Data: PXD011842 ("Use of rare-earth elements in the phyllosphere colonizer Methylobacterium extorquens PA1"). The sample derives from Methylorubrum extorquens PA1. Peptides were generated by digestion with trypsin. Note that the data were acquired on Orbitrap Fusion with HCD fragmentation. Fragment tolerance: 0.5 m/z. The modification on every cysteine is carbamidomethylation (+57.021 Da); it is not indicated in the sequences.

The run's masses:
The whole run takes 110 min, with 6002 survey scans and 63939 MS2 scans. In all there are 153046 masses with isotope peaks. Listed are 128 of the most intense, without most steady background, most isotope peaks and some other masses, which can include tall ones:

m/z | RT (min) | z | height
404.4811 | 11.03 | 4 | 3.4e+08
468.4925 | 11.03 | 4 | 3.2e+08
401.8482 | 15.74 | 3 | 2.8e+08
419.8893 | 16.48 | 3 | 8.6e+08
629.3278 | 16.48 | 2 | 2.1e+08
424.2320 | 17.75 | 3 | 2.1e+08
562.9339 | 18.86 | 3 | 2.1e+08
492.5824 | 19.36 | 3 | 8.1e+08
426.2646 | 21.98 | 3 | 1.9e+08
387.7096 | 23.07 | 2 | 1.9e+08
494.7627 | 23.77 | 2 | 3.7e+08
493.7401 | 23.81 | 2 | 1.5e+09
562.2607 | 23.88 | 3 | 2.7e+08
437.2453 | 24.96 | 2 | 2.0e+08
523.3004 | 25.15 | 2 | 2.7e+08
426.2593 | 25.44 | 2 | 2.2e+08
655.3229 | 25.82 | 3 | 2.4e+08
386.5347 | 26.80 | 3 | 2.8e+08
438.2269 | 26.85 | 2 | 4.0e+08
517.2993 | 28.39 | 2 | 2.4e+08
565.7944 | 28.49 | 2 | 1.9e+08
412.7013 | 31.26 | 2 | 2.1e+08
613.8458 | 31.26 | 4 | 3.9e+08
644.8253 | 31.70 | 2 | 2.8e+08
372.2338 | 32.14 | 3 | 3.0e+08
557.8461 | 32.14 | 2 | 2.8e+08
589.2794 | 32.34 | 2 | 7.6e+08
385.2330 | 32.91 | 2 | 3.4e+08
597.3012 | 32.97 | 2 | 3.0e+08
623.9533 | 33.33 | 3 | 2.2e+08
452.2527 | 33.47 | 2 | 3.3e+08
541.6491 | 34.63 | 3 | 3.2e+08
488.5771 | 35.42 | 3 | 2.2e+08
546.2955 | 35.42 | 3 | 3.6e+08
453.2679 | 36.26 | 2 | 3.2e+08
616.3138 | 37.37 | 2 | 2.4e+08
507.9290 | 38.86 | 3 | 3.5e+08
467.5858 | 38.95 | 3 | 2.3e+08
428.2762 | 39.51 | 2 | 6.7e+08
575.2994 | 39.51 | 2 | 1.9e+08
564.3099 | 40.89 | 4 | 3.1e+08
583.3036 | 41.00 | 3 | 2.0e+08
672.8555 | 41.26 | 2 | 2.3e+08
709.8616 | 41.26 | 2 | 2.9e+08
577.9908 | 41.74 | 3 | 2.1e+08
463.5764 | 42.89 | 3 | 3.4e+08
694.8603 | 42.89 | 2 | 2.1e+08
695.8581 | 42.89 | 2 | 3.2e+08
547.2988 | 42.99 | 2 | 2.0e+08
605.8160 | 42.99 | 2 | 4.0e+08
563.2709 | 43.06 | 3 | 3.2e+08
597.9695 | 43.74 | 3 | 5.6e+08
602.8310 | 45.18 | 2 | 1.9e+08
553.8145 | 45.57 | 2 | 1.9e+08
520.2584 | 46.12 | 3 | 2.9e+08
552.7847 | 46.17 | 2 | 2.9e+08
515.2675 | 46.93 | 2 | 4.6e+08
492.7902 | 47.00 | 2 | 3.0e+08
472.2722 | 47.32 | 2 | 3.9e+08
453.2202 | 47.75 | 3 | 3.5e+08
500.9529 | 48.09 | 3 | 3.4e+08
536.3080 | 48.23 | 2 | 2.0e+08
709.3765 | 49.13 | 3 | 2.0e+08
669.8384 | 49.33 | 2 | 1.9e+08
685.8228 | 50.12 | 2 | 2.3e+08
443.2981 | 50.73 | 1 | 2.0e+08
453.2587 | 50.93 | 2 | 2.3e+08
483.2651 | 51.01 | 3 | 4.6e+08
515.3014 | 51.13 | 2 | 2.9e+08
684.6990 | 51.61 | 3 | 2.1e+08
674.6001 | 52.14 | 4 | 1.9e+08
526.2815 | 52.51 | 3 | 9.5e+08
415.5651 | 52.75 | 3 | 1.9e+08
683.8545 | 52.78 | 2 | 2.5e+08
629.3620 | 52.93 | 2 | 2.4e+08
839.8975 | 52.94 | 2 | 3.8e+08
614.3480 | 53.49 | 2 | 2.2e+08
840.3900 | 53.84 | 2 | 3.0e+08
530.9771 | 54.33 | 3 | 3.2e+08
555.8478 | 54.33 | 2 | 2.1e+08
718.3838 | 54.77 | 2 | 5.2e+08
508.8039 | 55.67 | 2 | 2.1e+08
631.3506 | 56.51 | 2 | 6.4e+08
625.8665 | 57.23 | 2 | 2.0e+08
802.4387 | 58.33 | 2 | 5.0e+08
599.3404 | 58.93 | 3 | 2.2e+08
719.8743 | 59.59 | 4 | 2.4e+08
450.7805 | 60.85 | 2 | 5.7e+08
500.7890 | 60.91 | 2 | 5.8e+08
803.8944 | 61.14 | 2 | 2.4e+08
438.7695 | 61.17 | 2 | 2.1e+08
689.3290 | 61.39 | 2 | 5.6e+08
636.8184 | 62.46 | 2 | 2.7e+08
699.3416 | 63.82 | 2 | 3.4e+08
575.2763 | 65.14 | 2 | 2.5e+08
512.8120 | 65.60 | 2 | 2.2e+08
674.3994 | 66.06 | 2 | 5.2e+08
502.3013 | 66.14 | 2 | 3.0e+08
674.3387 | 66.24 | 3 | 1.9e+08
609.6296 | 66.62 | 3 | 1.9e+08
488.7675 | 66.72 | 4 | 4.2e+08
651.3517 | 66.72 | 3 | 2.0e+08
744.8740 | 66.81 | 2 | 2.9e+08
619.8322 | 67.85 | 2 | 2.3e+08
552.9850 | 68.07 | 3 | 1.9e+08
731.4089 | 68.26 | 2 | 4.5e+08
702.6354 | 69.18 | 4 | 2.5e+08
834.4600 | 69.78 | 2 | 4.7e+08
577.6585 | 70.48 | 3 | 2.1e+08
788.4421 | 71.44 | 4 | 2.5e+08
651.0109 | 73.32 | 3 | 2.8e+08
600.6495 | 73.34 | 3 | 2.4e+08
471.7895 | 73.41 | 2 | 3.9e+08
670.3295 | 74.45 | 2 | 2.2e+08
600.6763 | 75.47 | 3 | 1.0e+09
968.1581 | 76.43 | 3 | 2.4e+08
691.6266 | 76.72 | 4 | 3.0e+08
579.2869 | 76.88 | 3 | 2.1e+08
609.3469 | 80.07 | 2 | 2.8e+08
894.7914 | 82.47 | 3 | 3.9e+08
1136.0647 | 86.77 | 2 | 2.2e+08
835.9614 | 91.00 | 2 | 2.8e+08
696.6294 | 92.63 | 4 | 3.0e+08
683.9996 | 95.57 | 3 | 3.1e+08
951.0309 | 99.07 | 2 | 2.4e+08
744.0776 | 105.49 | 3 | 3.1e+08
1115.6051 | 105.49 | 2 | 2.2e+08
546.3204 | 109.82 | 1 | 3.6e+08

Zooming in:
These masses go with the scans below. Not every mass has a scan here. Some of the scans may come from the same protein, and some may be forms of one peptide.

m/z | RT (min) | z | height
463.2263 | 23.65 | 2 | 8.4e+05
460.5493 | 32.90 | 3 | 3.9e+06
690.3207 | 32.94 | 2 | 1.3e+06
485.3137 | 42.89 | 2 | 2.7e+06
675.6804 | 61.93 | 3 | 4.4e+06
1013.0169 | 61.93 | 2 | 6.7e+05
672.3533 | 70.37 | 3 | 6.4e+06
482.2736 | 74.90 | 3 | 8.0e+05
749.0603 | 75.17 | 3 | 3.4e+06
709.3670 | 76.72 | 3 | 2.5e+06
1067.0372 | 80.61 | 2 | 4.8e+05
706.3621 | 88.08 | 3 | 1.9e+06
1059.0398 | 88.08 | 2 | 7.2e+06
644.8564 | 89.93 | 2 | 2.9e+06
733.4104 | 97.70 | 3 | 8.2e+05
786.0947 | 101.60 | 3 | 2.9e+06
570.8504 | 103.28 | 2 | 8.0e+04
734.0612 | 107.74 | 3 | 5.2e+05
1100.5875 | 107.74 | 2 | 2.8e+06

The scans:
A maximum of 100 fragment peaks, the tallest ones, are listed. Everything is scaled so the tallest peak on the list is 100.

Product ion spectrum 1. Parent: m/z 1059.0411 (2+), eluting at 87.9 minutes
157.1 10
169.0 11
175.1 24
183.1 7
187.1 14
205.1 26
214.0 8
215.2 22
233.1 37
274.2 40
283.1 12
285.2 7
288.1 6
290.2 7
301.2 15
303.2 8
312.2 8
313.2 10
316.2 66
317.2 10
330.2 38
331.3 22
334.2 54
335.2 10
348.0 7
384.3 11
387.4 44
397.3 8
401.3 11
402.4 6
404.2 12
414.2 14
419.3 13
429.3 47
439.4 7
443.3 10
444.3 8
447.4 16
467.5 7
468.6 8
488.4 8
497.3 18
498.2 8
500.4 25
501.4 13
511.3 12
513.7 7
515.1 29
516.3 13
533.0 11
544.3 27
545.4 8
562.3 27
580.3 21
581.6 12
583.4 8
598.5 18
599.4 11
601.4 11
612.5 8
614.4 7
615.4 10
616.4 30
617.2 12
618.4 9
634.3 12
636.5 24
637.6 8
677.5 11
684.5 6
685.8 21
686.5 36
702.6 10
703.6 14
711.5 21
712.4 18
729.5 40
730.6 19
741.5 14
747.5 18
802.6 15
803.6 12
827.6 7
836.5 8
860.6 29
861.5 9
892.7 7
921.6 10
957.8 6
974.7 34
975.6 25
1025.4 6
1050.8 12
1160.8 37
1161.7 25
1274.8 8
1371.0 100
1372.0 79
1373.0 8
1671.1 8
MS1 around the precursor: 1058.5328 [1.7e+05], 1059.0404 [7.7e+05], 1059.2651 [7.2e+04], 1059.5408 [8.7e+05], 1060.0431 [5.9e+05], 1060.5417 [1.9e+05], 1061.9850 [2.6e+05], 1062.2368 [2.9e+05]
Shortlist:
* TMTIDGQPIWNGTSDLIVR, 0.99
Peak annotations:
157.1 → y1-H2O
175.1 → y1
205.1 → a2
215.2 → b2-H2O
233.1 → b2
274.2 → y2
316.2 → b3-H2O
334.2 → b3
387.4 → y3
419.3 → a4
429.3 → b4-H2O
447.4 → b4
500.4 → y4
544.3 → b5-H2O
545.4 → b5-H2O M+1
562.3 → b5
598.5 → y5-NH3
601.4 → b6-H2O
615.4 → y5
684.5 → y6-H2O
702.6 → y6
729.5 → b7-H2O
730.6 → b7-H2O M+1
747.5 → b7
827.6 → b8-NH3
860.6 → y8
861.5 → y8 M+1
892.7 → y16 2+
974.7 → y9
975.6 → y9 M+1
1160.8 → y10
1161.7 → y10 M+1
1371.0 → y12
1372.0 → y12 M+1
1671.1 → y15

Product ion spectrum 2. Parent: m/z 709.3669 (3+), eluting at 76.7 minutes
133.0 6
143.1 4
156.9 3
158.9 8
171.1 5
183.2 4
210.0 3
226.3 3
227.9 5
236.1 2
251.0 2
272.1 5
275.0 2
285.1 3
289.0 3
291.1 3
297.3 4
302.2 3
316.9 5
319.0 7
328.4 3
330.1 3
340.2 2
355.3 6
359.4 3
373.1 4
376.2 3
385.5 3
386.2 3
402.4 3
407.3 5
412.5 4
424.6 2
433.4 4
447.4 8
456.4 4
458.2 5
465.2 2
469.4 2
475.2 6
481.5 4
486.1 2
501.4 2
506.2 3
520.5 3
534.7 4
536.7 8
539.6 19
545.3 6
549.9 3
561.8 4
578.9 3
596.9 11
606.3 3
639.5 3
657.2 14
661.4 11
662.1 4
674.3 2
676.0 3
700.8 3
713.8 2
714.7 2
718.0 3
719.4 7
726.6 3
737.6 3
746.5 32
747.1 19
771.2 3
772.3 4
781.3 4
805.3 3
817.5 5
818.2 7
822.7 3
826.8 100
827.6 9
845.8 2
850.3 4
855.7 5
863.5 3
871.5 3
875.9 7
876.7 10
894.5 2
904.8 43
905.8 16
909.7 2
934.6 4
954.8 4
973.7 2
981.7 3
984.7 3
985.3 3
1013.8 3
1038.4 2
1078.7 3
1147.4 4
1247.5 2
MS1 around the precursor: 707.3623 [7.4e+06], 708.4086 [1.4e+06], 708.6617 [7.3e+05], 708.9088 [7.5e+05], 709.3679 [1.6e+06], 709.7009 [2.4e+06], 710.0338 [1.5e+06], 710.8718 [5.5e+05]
Shortlist:
* TGCGVCGIEDLAALPIARPR, 0.99
Peak annotations:
158.9 → b2
272.1 → y2
291.1 → a3
319.0 → b3
376.2 → b4
475.2 → b5
539.6 → y10 2+
596.9 → y11 2+
657.2 → y18 3+
661.4 → y12 2+
746.5 → y14 2+
805.3 → b8
826.8 → y15 2+
904.8 → y17 2+

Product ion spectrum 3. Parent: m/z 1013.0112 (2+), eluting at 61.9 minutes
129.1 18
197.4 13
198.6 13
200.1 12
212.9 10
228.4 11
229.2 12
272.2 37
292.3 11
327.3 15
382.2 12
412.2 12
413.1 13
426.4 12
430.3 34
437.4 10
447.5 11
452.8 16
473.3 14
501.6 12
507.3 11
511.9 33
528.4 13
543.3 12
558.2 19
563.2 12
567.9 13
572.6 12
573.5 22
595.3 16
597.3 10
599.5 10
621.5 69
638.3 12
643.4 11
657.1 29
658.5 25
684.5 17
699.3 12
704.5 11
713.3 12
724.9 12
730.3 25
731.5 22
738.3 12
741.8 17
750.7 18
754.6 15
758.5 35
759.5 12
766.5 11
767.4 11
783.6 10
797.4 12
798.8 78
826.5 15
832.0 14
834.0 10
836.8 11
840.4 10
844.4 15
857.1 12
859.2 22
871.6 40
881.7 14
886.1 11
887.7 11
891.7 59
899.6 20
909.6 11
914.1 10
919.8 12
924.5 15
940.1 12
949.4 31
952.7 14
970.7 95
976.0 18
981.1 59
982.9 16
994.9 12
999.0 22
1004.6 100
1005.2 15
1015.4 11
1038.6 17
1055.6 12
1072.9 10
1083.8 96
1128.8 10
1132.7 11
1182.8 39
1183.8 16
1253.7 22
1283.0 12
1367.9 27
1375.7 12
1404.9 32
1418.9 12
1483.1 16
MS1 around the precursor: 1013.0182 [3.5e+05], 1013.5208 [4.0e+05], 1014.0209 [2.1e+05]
Shortlist:
* GADGEIDNAVLVLHGTTGTGK, 0.90
Peak annotations:
129.1 → b2
412.2 → b5-H2O
430.3 → b5
543.3 → b6
621.5 → y7
658.5 → b7
684.5 → y14 2+
758.5 → y8
759.5 → y8 M+1
798.8 → y16 2+
826.5 → b9-NH3
871.6 → y9
891.7 → y18 2+
924.5 → b10-H2O
949.4 → y19 2+
952.7 → y10-H2O
970.7 → y10
1038.6 → b11-NH3
1055.6 → b11
1083.8 → y11
1182.8 → y12
1183.8 → y12 M+1
1253.7 → y13
1367.9 → y14
1404.9 → b14
1483.1 → y15

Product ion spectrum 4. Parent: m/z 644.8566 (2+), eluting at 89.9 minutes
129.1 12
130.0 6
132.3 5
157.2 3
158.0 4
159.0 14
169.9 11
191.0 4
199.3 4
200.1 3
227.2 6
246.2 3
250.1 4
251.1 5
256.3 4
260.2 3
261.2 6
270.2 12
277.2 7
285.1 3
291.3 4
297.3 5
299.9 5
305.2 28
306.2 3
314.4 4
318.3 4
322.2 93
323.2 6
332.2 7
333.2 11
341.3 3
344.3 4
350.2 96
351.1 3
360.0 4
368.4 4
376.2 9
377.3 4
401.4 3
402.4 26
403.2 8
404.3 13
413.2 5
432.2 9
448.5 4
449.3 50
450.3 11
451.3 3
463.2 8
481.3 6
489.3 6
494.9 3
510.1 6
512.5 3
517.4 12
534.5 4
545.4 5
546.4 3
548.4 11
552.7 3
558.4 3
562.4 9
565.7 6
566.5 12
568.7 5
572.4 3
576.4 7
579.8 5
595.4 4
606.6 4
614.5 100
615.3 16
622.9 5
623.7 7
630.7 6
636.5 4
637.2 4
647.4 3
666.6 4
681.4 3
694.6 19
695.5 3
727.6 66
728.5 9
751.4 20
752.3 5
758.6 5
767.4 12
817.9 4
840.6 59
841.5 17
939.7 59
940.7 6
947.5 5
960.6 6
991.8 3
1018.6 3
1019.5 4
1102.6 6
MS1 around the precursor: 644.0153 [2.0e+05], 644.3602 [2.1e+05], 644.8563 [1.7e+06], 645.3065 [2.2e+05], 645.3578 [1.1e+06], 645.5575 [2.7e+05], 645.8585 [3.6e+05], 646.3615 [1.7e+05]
Shortlist:
* WYVILPDGLGR, 0.99
Peak annotations:
157.2 → y1-H2O
322.2 → a2
332.2 → b2-H2O
333.2 → b2-NH3
350.2 → b2
351.1 → b2 M+1
402.4 → y4
449.3 → b3
450.3 → b3 M+1
517.4 → y5
534.5 → a4
562.4 → b4
614.5 → y6
615.3 → y6 M+1
727.6 → y7
728.5 → y7 M+1
840.6 → y8
841.5 → y8 M+1
939.7 → y9
940.7 → y9 M+1

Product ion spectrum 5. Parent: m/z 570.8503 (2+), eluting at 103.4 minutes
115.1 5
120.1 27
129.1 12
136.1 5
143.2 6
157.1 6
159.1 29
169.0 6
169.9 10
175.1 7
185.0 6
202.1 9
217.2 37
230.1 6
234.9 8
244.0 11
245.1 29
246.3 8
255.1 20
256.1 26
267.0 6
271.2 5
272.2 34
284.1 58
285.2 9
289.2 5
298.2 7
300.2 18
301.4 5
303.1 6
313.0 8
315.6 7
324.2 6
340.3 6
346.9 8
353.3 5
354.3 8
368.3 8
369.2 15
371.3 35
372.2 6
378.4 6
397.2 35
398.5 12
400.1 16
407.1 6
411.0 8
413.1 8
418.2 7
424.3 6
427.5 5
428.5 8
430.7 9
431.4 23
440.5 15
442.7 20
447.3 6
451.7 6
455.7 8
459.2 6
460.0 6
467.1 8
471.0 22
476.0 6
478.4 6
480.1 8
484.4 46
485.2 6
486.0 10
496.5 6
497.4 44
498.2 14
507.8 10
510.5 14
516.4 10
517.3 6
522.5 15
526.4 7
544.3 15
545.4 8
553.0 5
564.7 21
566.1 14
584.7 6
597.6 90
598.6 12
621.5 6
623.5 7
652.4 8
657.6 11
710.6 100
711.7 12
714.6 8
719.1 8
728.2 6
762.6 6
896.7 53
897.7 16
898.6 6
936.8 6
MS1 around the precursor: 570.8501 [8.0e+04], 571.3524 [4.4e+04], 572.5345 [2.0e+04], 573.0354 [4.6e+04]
Shortlist:
* FPWLILVPR, 0.99
Peak annotations:
159.1 → immonium W
175.1 → y1
217.2 → a2
245.1 → b2
272.2 → y2
353.3 → y3-H2O
354.3 → y3-NH3
371.3 → y3
372.2 → y3 M+1
431.4 → b3
484.4 → y4
497.4 → y8 2+
526.4 → b4-H2O
544.3 → b4
597.6 → y5
598.6 → y5 M+1
657.6 → b5
710.6 → y6
711.7 → y6 M+1
896.7 → y7
897.7 → y7 M+1

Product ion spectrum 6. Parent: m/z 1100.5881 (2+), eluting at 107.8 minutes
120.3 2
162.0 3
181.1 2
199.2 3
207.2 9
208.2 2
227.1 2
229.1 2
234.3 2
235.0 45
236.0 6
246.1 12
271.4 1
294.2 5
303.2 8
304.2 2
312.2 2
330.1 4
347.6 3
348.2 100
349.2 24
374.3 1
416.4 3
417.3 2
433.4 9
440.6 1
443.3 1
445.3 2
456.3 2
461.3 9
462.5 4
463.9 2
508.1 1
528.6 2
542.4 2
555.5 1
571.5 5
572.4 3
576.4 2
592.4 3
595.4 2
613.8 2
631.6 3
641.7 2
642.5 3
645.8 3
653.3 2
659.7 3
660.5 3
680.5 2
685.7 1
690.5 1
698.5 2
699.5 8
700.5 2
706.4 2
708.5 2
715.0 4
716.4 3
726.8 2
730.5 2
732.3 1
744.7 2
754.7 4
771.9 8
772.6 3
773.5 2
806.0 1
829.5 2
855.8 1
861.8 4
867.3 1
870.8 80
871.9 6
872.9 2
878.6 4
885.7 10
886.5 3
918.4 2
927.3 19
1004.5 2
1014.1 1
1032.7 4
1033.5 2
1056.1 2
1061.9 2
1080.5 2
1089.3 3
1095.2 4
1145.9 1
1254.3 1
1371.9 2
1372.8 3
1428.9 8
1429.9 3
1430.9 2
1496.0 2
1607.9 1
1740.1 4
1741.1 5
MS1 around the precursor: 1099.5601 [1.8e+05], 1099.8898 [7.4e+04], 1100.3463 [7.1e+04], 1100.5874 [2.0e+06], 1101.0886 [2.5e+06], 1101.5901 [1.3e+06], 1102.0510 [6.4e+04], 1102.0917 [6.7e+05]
Shortlist:
* SFLIPTLGPELFGEGAPLDAR, 0.99
Peak annotations:
207.2 → a2
235.0 → b2
246.1 → y2
348.2 → b3
433.4 → a4
461.3 → b4
571.5 → y5
631.6 → a6
642.5 → y6
659.7 → b6
699.5 → y7
700.5 → y7 M+1
715.0 → y14 2+
754.7 → b7-H2O
772.6 → b7
773.5 → b7 M+1
870.8 → y17 2+
885.7 → y9
886.5 → y9 M+1
927.3 → y18 2+
1032.7 → y10
1033.5 → y10 M+1
1371.9 → y13
1372.8 → b13
1428.9 → y14
1429.9 → y14 M+1
1740.1 → y17
1741.1 → y17 M+1

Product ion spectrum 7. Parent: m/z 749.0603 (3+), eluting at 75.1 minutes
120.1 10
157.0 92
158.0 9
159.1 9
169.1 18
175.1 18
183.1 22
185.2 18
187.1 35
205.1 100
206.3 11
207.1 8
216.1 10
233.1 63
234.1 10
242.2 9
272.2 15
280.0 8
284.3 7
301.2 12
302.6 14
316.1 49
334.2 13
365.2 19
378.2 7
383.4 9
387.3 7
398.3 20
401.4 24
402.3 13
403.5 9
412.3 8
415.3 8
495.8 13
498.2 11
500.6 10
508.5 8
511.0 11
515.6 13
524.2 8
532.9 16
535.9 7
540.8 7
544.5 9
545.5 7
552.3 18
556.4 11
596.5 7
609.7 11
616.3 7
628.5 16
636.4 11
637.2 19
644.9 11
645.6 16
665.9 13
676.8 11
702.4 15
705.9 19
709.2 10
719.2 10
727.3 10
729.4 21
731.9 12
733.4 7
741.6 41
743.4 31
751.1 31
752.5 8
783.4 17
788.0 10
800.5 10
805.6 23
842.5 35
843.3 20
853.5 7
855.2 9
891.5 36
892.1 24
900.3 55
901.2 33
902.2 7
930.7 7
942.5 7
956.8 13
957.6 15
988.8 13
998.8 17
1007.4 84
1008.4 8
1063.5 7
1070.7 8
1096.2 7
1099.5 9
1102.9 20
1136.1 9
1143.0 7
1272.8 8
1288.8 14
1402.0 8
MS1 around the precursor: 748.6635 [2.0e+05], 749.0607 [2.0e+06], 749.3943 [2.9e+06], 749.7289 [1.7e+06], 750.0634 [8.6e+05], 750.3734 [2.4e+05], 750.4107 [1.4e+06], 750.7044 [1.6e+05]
Compared with scan 1, this peptide measures about 128.09 Da heavier. Shared peaks include scan 1's b2 and b3. Moved by the same mass: that scan's y3 to 515.6 (y4 here), y4 to 628.5 (y5 here), y5 to 743.4 (y6 here), y8 to 988.8 (y9 here), y10 to 1288.8 (y11 here).
Shortlist:
* TMTIDGQPIWNGTSDLIVRK, 0.99
Peak annotations:
159.1 → immonium W
205.1 → a2
233.1 → b2
316.1 → b3-H2O
334.2 → b3
500.6 → y13 3+
515.6 → y4
628.5 → y5
644.9 → y11 2+
743.4 → y6
800.5 → b15-H2O 2+
842.5 → y15 2+
900.3 → y16 2+
956.8 → y17 2+
957.6 → b9
988.8 → y9
1007.4 → y18 2+
1063.5 → y19-H2O 2+
1288.8 → y11

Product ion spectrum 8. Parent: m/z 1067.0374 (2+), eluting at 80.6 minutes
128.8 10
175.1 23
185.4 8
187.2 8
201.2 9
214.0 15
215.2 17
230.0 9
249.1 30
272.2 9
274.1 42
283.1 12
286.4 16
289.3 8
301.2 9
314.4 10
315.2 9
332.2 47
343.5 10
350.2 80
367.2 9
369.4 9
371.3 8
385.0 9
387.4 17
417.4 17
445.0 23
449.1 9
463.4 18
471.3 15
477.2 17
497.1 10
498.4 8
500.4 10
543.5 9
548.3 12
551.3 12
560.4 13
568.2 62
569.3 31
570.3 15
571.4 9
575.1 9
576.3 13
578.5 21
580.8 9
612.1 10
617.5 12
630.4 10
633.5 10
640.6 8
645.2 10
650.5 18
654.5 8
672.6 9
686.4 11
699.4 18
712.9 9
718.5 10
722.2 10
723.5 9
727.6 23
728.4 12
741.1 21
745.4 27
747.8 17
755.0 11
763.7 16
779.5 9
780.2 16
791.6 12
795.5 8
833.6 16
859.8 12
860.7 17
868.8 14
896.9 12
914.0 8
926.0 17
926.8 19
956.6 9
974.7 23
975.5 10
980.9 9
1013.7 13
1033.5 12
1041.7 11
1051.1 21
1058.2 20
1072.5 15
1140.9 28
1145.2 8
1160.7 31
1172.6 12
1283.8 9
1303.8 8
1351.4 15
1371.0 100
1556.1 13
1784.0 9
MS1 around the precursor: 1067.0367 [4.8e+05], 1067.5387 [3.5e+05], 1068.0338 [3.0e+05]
Compared with scan 1, this peptide measures about 15.99 Da heavier. Shared peaks include that scan's y1, y2, y3, y4, y8, y9, y10 and y12. Moved by the same mass: scan 1's b2 to 249.1, b3 to 350.2, b4 to 463.4, b5 to 578.5, b7 to 763.7.
Shortlist:
* TM[Oxidation]TIDGQPIWNGTSDLIVR, 0.99
Peak annotations:
175.1 → y1
249.1 → b2
274.1 → y2
332.2 → b3-H2O
350.2 → b3
369.4 → y3-H2O
387.4 → y3
463.4 → b4
500.4 → y4
560.4 → b5-H2O
578.5 → b5
617.5 → b6-H2O
745.4 → b7-H2O
763.7 → b7
860.7 → y8
956.6 → b9-NH3 or y9-H2O
974.7 → y9
975.5 → y9 M+1
1058.2 → p-H2O 2+
1160.7 → y10
1371.0 → y12
1556.1 → y14
1784.0 → y16

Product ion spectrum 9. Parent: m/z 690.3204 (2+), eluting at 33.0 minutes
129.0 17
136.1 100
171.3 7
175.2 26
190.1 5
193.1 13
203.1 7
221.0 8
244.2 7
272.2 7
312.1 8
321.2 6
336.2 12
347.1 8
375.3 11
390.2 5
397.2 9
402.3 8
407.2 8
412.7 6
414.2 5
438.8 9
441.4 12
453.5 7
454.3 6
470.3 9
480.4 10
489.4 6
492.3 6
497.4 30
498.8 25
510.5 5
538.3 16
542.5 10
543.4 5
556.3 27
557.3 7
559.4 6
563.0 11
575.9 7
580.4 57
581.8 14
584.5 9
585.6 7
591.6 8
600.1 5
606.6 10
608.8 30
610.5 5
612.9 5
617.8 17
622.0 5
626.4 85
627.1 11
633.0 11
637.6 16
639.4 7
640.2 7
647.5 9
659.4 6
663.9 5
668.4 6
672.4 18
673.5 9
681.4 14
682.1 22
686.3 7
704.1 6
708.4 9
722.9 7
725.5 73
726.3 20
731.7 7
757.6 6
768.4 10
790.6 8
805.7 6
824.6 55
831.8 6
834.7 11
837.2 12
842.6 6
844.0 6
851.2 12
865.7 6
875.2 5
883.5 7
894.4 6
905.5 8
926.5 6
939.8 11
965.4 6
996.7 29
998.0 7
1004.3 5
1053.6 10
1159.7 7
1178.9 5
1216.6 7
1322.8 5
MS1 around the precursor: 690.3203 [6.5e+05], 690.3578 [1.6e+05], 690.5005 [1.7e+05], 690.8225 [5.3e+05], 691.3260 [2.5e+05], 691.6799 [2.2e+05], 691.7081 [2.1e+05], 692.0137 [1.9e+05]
Shortlist:
* YGYGDVVEGQHR, 0.99
Peak annotations:
175.2 → y1
193.1 → a2
203.1 → b2-H2O
441.4 → b4
470.3 → y8 2+
480.4 → y4-NH3
497.4 → y4
538.3 → b5-H2O
556.3 → b5
557.3 → b5 M+1
580.4 → y10 2+
608.8 → y11 2+
626.4 → y5
681.4 → p-H2O 2+
725.5 → y6
726.3 → y6 M+1
824.6 → y7
883.5 → b8
996.7 → y9
1159.7 → y10

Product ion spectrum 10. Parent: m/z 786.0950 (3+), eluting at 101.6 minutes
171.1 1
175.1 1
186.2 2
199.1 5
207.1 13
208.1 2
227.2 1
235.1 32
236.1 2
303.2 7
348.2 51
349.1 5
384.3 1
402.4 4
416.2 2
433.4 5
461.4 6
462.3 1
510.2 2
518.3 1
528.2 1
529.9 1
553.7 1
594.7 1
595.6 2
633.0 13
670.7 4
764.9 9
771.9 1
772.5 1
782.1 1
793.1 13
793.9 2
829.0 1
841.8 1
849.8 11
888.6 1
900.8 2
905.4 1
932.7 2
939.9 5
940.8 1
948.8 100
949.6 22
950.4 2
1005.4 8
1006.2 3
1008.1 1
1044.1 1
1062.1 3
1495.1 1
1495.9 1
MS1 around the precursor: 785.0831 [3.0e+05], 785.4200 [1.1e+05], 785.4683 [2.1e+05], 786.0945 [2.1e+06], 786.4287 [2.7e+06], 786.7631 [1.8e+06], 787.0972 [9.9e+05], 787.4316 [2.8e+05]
Compared with scan 6, the neutral mass is about 156.10 Da heavier. Shared peaks include that scan's b2, b3 and b4. Moved by the same mass, divided by the ion's charge: that scan's y2 to 402.4 (y3 here), y14 2+ to 793.1 (y15 2+ here), y17 2+ to 948.8 (y18 2+ here), y18 2+ to 1005.4 (y19 2+ here).
Shortlist:
* SFLIPTLGPELFGEGAPLDARR, 0.90
Peak annotations:
207.1 → a2
235.1 → b2
348.2 → b3
402.4 → y3
433.4 → a4
461.4 → b4
462.3 → b4 M+1
633.0 → y18 3+
670.7 → y19 3+
793.1 → y15 2+
849.8 → y16 2+
948.8 → y18 2+
1005.4 → y19 2+

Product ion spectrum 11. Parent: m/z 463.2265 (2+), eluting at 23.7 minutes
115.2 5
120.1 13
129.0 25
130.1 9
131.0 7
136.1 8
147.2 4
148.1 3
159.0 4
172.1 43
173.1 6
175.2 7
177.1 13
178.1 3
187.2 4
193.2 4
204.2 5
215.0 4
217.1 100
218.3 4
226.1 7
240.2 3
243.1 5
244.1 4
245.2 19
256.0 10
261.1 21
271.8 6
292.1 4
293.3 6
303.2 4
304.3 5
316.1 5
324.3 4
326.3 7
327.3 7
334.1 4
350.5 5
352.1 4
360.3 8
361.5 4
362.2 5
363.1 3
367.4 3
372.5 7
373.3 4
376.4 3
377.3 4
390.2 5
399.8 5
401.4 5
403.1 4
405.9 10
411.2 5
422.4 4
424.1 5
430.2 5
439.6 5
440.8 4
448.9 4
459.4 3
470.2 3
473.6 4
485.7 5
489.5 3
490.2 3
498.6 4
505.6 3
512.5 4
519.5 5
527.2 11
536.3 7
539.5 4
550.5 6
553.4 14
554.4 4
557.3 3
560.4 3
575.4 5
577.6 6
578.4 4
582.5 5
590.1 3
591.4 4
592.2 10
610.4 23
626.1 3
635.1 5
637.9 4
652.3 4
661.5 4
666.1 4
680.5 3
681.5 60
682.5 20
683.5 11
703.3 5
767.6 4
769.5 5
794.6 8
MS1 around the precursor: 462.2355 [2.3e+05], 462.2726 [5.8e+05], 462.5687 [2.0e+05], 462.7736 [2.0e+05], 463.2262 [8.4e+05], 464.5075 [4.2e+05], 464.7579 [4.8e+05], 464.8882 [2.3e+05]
Shortlist:
* MIAGYENK, 0.99
Peak annotations:
136.1 → immonium Y
147.2 → y1
217.1 → a2
245.2 → b2
261.1 → y2
553.4 → y4
554.4 → y4 M+1
592.2 → y5-H2O
610.4 → y5
681.5 → y6
682.5 → y6 M+1

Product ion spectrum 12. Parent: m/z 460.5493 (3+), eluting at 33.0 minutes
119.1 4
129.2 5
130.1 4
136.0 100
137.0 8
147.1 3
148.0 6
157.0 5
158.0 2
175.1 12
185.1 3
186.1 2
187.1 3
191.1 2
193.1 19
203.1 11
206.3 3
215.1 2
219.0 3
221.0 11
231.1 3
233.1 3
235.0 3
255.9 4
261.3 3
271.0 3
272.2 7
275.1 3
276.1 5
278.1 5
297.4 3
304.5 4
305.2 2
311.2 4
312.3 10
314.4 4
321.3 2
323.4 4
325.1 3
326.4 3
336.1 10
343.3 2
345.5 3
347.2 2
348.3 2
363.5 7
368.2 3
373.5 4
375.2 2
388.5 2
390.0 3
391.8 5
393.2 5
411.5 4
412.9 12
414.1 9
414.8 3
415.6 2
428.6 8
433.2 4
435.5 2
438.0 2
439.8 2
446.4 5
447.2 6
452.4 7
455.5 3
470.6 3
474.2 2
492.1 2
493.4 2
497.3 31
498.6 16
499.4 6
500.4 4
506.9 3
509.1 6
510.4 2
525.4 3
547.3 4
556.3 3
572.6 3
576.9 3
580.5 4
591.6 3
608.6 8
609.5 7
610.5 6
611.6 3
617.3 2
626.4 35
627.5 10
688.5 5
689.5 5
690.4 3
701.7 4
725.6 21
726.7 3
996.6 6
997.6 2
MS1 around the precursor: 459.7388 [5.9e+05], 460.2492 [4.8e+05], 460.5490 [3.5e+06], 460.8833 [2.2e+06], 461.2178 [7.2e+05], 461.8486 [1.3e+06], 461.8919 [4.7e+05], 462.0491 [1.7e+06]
The same neutral mass as scan 9, at another charge and at about the same time. Recurring here: that scan's b5, y1, y4, y5, y6 and y9.
Shortlist:
* YGYGDVVEGQHR, 0.99
Peak annotations:
136.0 → immonium Y
175.1 → y1
193.1 → a2
203.1 → b2-H2O
221.0 → b2
312.3 → y2
412.9 → y7 2+
497.3 → y4
498.6 → y9 2+
556.3 → b5
608.6 → y11 2+ or y5-H2O
626.4 → y5
627.5 → y5 M+1
725.6 → y6
726.7 → y6 M+1
996.6 → y9
997.6 → y9 M+1

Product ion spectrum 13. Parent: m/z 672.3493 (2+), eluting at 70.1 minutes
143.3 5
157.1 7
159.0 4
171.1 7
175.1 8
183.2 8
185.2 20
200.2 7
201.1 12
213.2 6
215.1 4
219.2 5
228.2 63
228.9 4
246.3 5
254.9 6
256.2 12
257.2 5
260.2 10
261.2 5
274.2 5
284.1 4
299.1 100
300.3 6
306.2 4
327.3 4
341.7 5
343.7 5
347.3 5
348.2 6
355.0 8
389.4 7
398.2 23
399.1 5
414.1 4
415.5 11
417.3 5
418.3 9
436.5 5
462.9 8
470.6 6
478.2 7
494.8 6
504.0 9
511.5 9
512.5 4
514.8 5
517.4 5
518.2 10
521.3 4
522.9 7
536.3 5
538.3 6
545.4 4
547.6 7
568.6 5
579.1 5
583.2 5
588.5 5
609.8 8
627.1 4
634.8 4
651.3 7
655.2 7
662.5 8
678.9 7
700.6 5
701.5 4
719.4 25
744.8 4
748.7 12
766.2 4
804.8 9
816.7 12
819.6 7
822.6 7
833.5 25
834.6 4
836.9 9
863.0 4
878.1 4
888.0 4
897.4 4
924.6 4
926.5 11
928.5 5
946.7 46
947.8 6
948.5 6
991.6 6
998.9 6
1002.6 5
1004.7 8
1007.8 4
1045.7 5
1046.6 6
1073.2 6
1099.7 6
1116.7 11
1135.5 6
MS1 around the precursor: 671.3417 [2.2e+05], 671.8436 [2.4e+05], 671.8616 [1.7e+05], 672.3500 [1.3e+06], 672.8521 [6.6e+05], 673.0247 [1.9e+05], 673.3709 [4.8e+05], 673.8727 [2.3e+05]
Shortlist:
* [Carbamyl]-AIAVINGDEATAR, 0.85
Peak annotations:
175.1 → y1
200.2 → a2
228.2 → b2
246.3 → y2
299.1 → b3
347.3 → y3
398.2 → b4
399.1 → b4 M+1
418.3 → y4
511.5 → b5
662.5 → y6
719.4 → y7
833.5 → y8
834.6 → y8 M+1
926.5 → b9
928.5 → y9-H2O
946.7 → y9
947.8 → y9 M+1
1045.7 → y10
1099.7 → y11-NH3
1116.7 → y11

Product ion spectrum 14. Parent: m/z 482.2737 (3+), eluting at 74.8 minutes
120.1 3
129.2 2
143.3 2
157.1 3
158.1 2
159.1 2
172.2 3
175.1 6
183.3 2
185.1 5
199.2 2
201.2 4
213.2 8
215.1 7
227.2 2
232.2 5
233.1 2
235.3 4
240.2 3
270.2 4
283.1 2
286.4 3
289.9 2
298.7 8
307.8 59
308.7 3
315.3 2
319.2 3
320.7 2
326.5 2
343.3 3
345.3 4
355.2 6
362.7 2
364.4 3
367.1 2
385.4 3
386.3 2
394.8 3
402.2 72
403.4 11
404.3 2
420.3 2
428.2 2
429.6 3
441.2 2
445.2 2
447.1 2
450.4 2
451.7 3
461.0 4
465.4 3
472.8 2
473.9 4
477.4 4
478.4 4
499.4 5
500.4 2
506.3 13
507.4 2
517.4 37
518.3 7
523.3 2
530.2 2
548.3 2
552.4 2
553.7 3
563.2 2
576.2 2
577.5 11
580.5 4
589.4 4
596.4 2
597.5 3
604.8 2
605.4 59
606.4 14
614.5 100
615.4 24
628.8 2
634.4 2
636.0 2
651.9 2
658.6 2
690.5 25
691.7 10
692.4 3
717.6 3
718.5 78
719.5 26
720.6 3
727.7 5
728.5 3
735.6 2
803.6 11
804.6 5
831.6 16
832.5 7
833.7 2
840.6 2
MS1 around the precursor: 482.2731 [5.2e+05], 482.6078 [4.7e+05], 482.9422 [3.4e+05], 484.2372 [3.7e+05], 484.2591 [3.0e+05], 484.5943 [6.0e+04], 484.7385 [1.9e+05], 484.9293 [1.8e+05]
Against scan 4, this peptide measures about 156.10 Da heavier. Shared peaks include scan 4's y4, y5, y6 and y8. Shifted by that mass: scan 4's b2 to 506.3 (b3 here), b3 to 605.4 (b4 here), b4 to 718.5 (b5 here).
Shortlist:
* RWYVILPDGLGR, 0.99
Peak annotations:
175.1 → y1
232.2 → y2
298.7 → y6-H2O 2+
307.8 → y6 2+
315.3 → a2
343.3 → b2
345.3 → y3
402.2 → y4
403.4 → y4 M+1
499.4 → y5-H2O
506.3 → b3
507.4 → b3 M+1
517.4 → y5
518.3 → y5 M+1
605.4 → b4
606.4 → b4 M+1
614.5 → y6
615.4 → y6 M+1
690.5 → a5
718.5 → b5
719.5 → b5 M+1
803.6 → a6
831.6 → b6
832.5 → b6 M+1
840.6 → y8

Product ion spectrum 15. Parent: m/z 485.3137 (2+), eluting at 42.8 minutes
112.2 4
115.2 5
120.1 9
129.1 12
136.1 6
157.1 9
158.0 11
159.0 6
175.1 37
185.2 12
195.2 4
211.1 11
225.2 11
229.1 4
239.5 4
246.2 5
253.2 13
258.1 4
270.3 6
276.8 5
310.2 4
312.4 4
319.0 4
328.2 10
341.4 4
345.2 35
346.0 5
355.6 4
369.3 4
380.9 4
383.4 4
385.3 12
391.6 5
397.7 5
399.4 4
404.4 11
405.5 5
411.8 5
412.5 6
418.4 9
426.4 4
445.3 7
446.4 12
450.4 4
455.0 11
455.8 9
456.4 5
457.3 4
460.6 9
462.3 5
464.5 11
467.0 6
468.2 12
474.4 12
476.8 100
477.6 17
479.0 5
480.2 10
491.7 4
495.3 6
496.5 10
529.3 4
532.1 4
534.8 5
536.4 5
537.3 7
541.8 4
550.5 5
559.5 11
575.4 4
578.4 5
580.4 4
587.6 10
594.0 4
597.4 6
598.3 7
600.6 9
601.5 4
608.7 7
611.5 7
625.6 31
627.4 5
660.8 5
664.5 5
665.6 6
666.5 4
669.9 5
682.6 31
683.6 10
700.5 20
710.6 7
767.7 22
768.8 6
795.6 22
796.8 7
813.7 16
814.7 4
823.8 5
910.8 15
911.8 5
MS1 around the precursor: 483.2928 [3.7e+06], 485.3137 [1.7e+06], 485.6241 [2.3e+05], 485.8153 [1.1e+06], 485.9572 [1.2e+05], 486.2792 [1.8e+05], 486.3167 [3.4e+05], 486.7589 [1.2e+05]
Shortlist:
* RLLIEGIR, 0.99
Peak annotations:
129.1 → a1
157.1 → y1-H2O
175.1 → y1
253.2 → b2-NH3
328.2 → y3-NH3
345.2 → y3
383.4 → b3
456.4 → y4-H2O
474.4 → y4
496.5 → b4
587.6 → y5
625.6 → b5
664.5 → b6-H2O
665.6 → b6-NH3
682.6 → b6
683.6 → b6 M+1
700.5 → y6
795.6 → b7
796.8 → b7 M+1
813.7 → y7
814.7 → y7 M+1

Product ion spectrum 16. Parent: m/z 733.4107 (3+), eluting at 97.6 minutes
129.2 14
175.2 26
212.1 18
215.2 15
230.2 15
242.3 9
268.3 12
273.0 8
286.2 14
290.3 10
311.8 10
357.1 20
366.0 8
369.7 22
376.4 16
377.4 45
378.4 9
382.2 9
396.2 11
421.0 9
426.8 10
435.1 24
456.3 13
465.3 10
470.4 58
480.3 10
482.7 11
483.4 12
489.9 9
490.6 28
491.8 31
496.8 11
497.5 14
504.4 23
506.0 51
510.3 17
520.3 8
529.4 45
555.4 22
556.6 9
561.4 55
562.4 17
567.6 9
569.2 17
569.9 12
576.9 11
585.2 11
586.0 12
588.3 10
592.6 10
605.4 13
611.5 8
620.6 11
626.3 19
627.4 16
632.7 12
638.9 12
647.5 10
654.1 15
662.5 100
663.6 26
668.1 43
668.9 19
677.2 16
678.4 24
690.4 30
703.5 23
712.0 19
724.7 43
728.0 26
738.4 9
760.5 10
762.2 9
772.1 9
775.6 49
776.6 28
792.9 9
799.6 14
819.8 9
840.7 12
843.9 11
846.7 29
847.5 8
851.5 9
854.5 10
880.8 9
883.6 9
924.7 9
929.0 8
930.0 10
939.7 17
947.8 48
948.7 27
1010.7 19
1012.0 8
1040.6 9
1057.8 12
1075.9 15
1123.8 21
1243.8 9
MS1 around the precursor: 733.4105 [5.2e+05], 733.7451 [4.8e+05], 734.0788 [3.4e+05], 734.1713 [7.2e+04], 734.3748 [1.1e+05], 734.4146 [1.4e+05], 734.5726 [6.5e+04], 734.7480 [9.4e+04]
Shortlist:
* SGKGPQVTLAAIQTALTALSDR, 0.99
Peak annotations:
175.2 → y1
290.3 → y2
377.4 → y3
378.4 → y3 M+1
435.1 → b9 2+
470.4 → b10 2+
506.0 → b11 2+
555.4 → b6
556.6 → b6 M+1
561.4 → y5
662.5 → y6
663.6 → y6 M+1
668.1 → b14-H2O 2+
677.2 → b14 2+
775.6 → y7
776.6 → y7 M+1
819.8 → b17 2+
846.7 → y8
847.5 → y8 M+1
939.7 → b10
947.8 → y9
948.7 → y9 M+1
1010.7 → b11
1075.9 → y10
1123.8 → b12

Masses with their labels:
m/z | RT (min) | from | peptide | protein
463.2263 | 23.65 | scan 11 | MIAGYENK | Putative hydrolase (A0A1P8QPI9)
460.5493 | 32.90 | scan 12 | YGYGDVVEGQHR | Putative hydrolase (A0A1P8QPI9)
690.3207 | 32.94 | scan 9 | YGYGDVVEGQHR | Putative hydrolase (A0A1P8QPI9)
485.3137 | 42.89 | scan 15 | RLLIEGIR | Putative hydrolase (A0A1P8QPI9)
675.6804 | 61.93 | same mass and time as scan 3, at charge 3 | GADGEIDNAVLVLHGTTGTGK | Putative hydrolase (A0A1P8QPI9)
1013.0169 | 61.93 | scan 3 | GADGEIDNAVLVLHGTTGTGK | Putative hydrolase (A0A1P8QPI9)
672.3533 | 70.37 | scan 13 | [Carbamyl]-AIAVINGDEATAR | Glutamine amidotransferase (Q8RPA2)
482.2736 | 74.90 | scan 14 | RWYVILPDGLGR | Putative hydrolase (A0A1P8QPI9)
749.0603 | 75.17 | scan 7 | TMTIDGQPIWNGTSDLIVRK | Glutamine amidotransferase (Q8RPA2)
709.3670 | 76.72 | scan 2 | TGCGVCGIEDLAALPIARPR | fdhD
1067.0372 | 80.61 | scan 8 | TM[Oxidation]TIDGQPIWNGTSDLIVR | Glutamine amidotransferase (Q8RPA2)
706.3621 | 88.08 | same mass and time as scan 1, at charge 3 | TMTIDGQPIWNGTSDLIVR | Glutamine amidotransferase (Q8RPA2)
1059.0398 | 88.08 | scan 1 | TMTIDGQPIWNGTSDLIVR | Glutamine amidotransferase (Q8RPA2)
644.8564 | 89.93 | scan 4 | WYVILPDGLGR | Putative hydrolase (A0A1P8QPI9)
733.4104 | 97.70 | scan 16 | SGKGPQVTLAAIQTALTALSDR | fdhD
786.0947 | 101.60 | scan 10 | SFLIPTLGPELFGEGAPLDARR | Putative hydrolase (A0A1P8QPI9)
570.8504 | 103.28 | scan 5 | FPWLILVPR | HIT family protein (A0A1S1NLQ6)
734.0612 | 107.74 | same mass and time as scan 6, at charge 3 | SFLIPTLGPELFGEGAPLDAR | Putative hydrolase (A0A1P8QPI9)
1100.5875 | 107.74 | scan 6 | SFLIPTLGPELFGEGAPLDAR | Putative hydrolase (A0A1P8QPI9)

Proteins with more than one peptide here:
- Scans 1, 7, 8 and 13: 3 peptides of Glutamine amidotransferase (BK022_18205, Q8RPA2, Methylorubrum extorquens). These scans cover residues 10-22 and 36-55 of its 115 residues.
- Scans 2 and 16: 2 peptides of Sulfur carrier protein FdhD (fdhD, A0A2N9ANY1, Methylorubrum extorquens). These scans cover residues 132-173 of its 295 residues.
- Scans 3, 4, 6, 9, 10, 11, 12, 14 and 15: 8 peptides of Putative hydrolase (TK0001_1400, A0A1P8QPI9, Methylorubrum extorquens). These scans cover residues 76-129, 146-157, 214-221 and 272-279 of its 387 residues.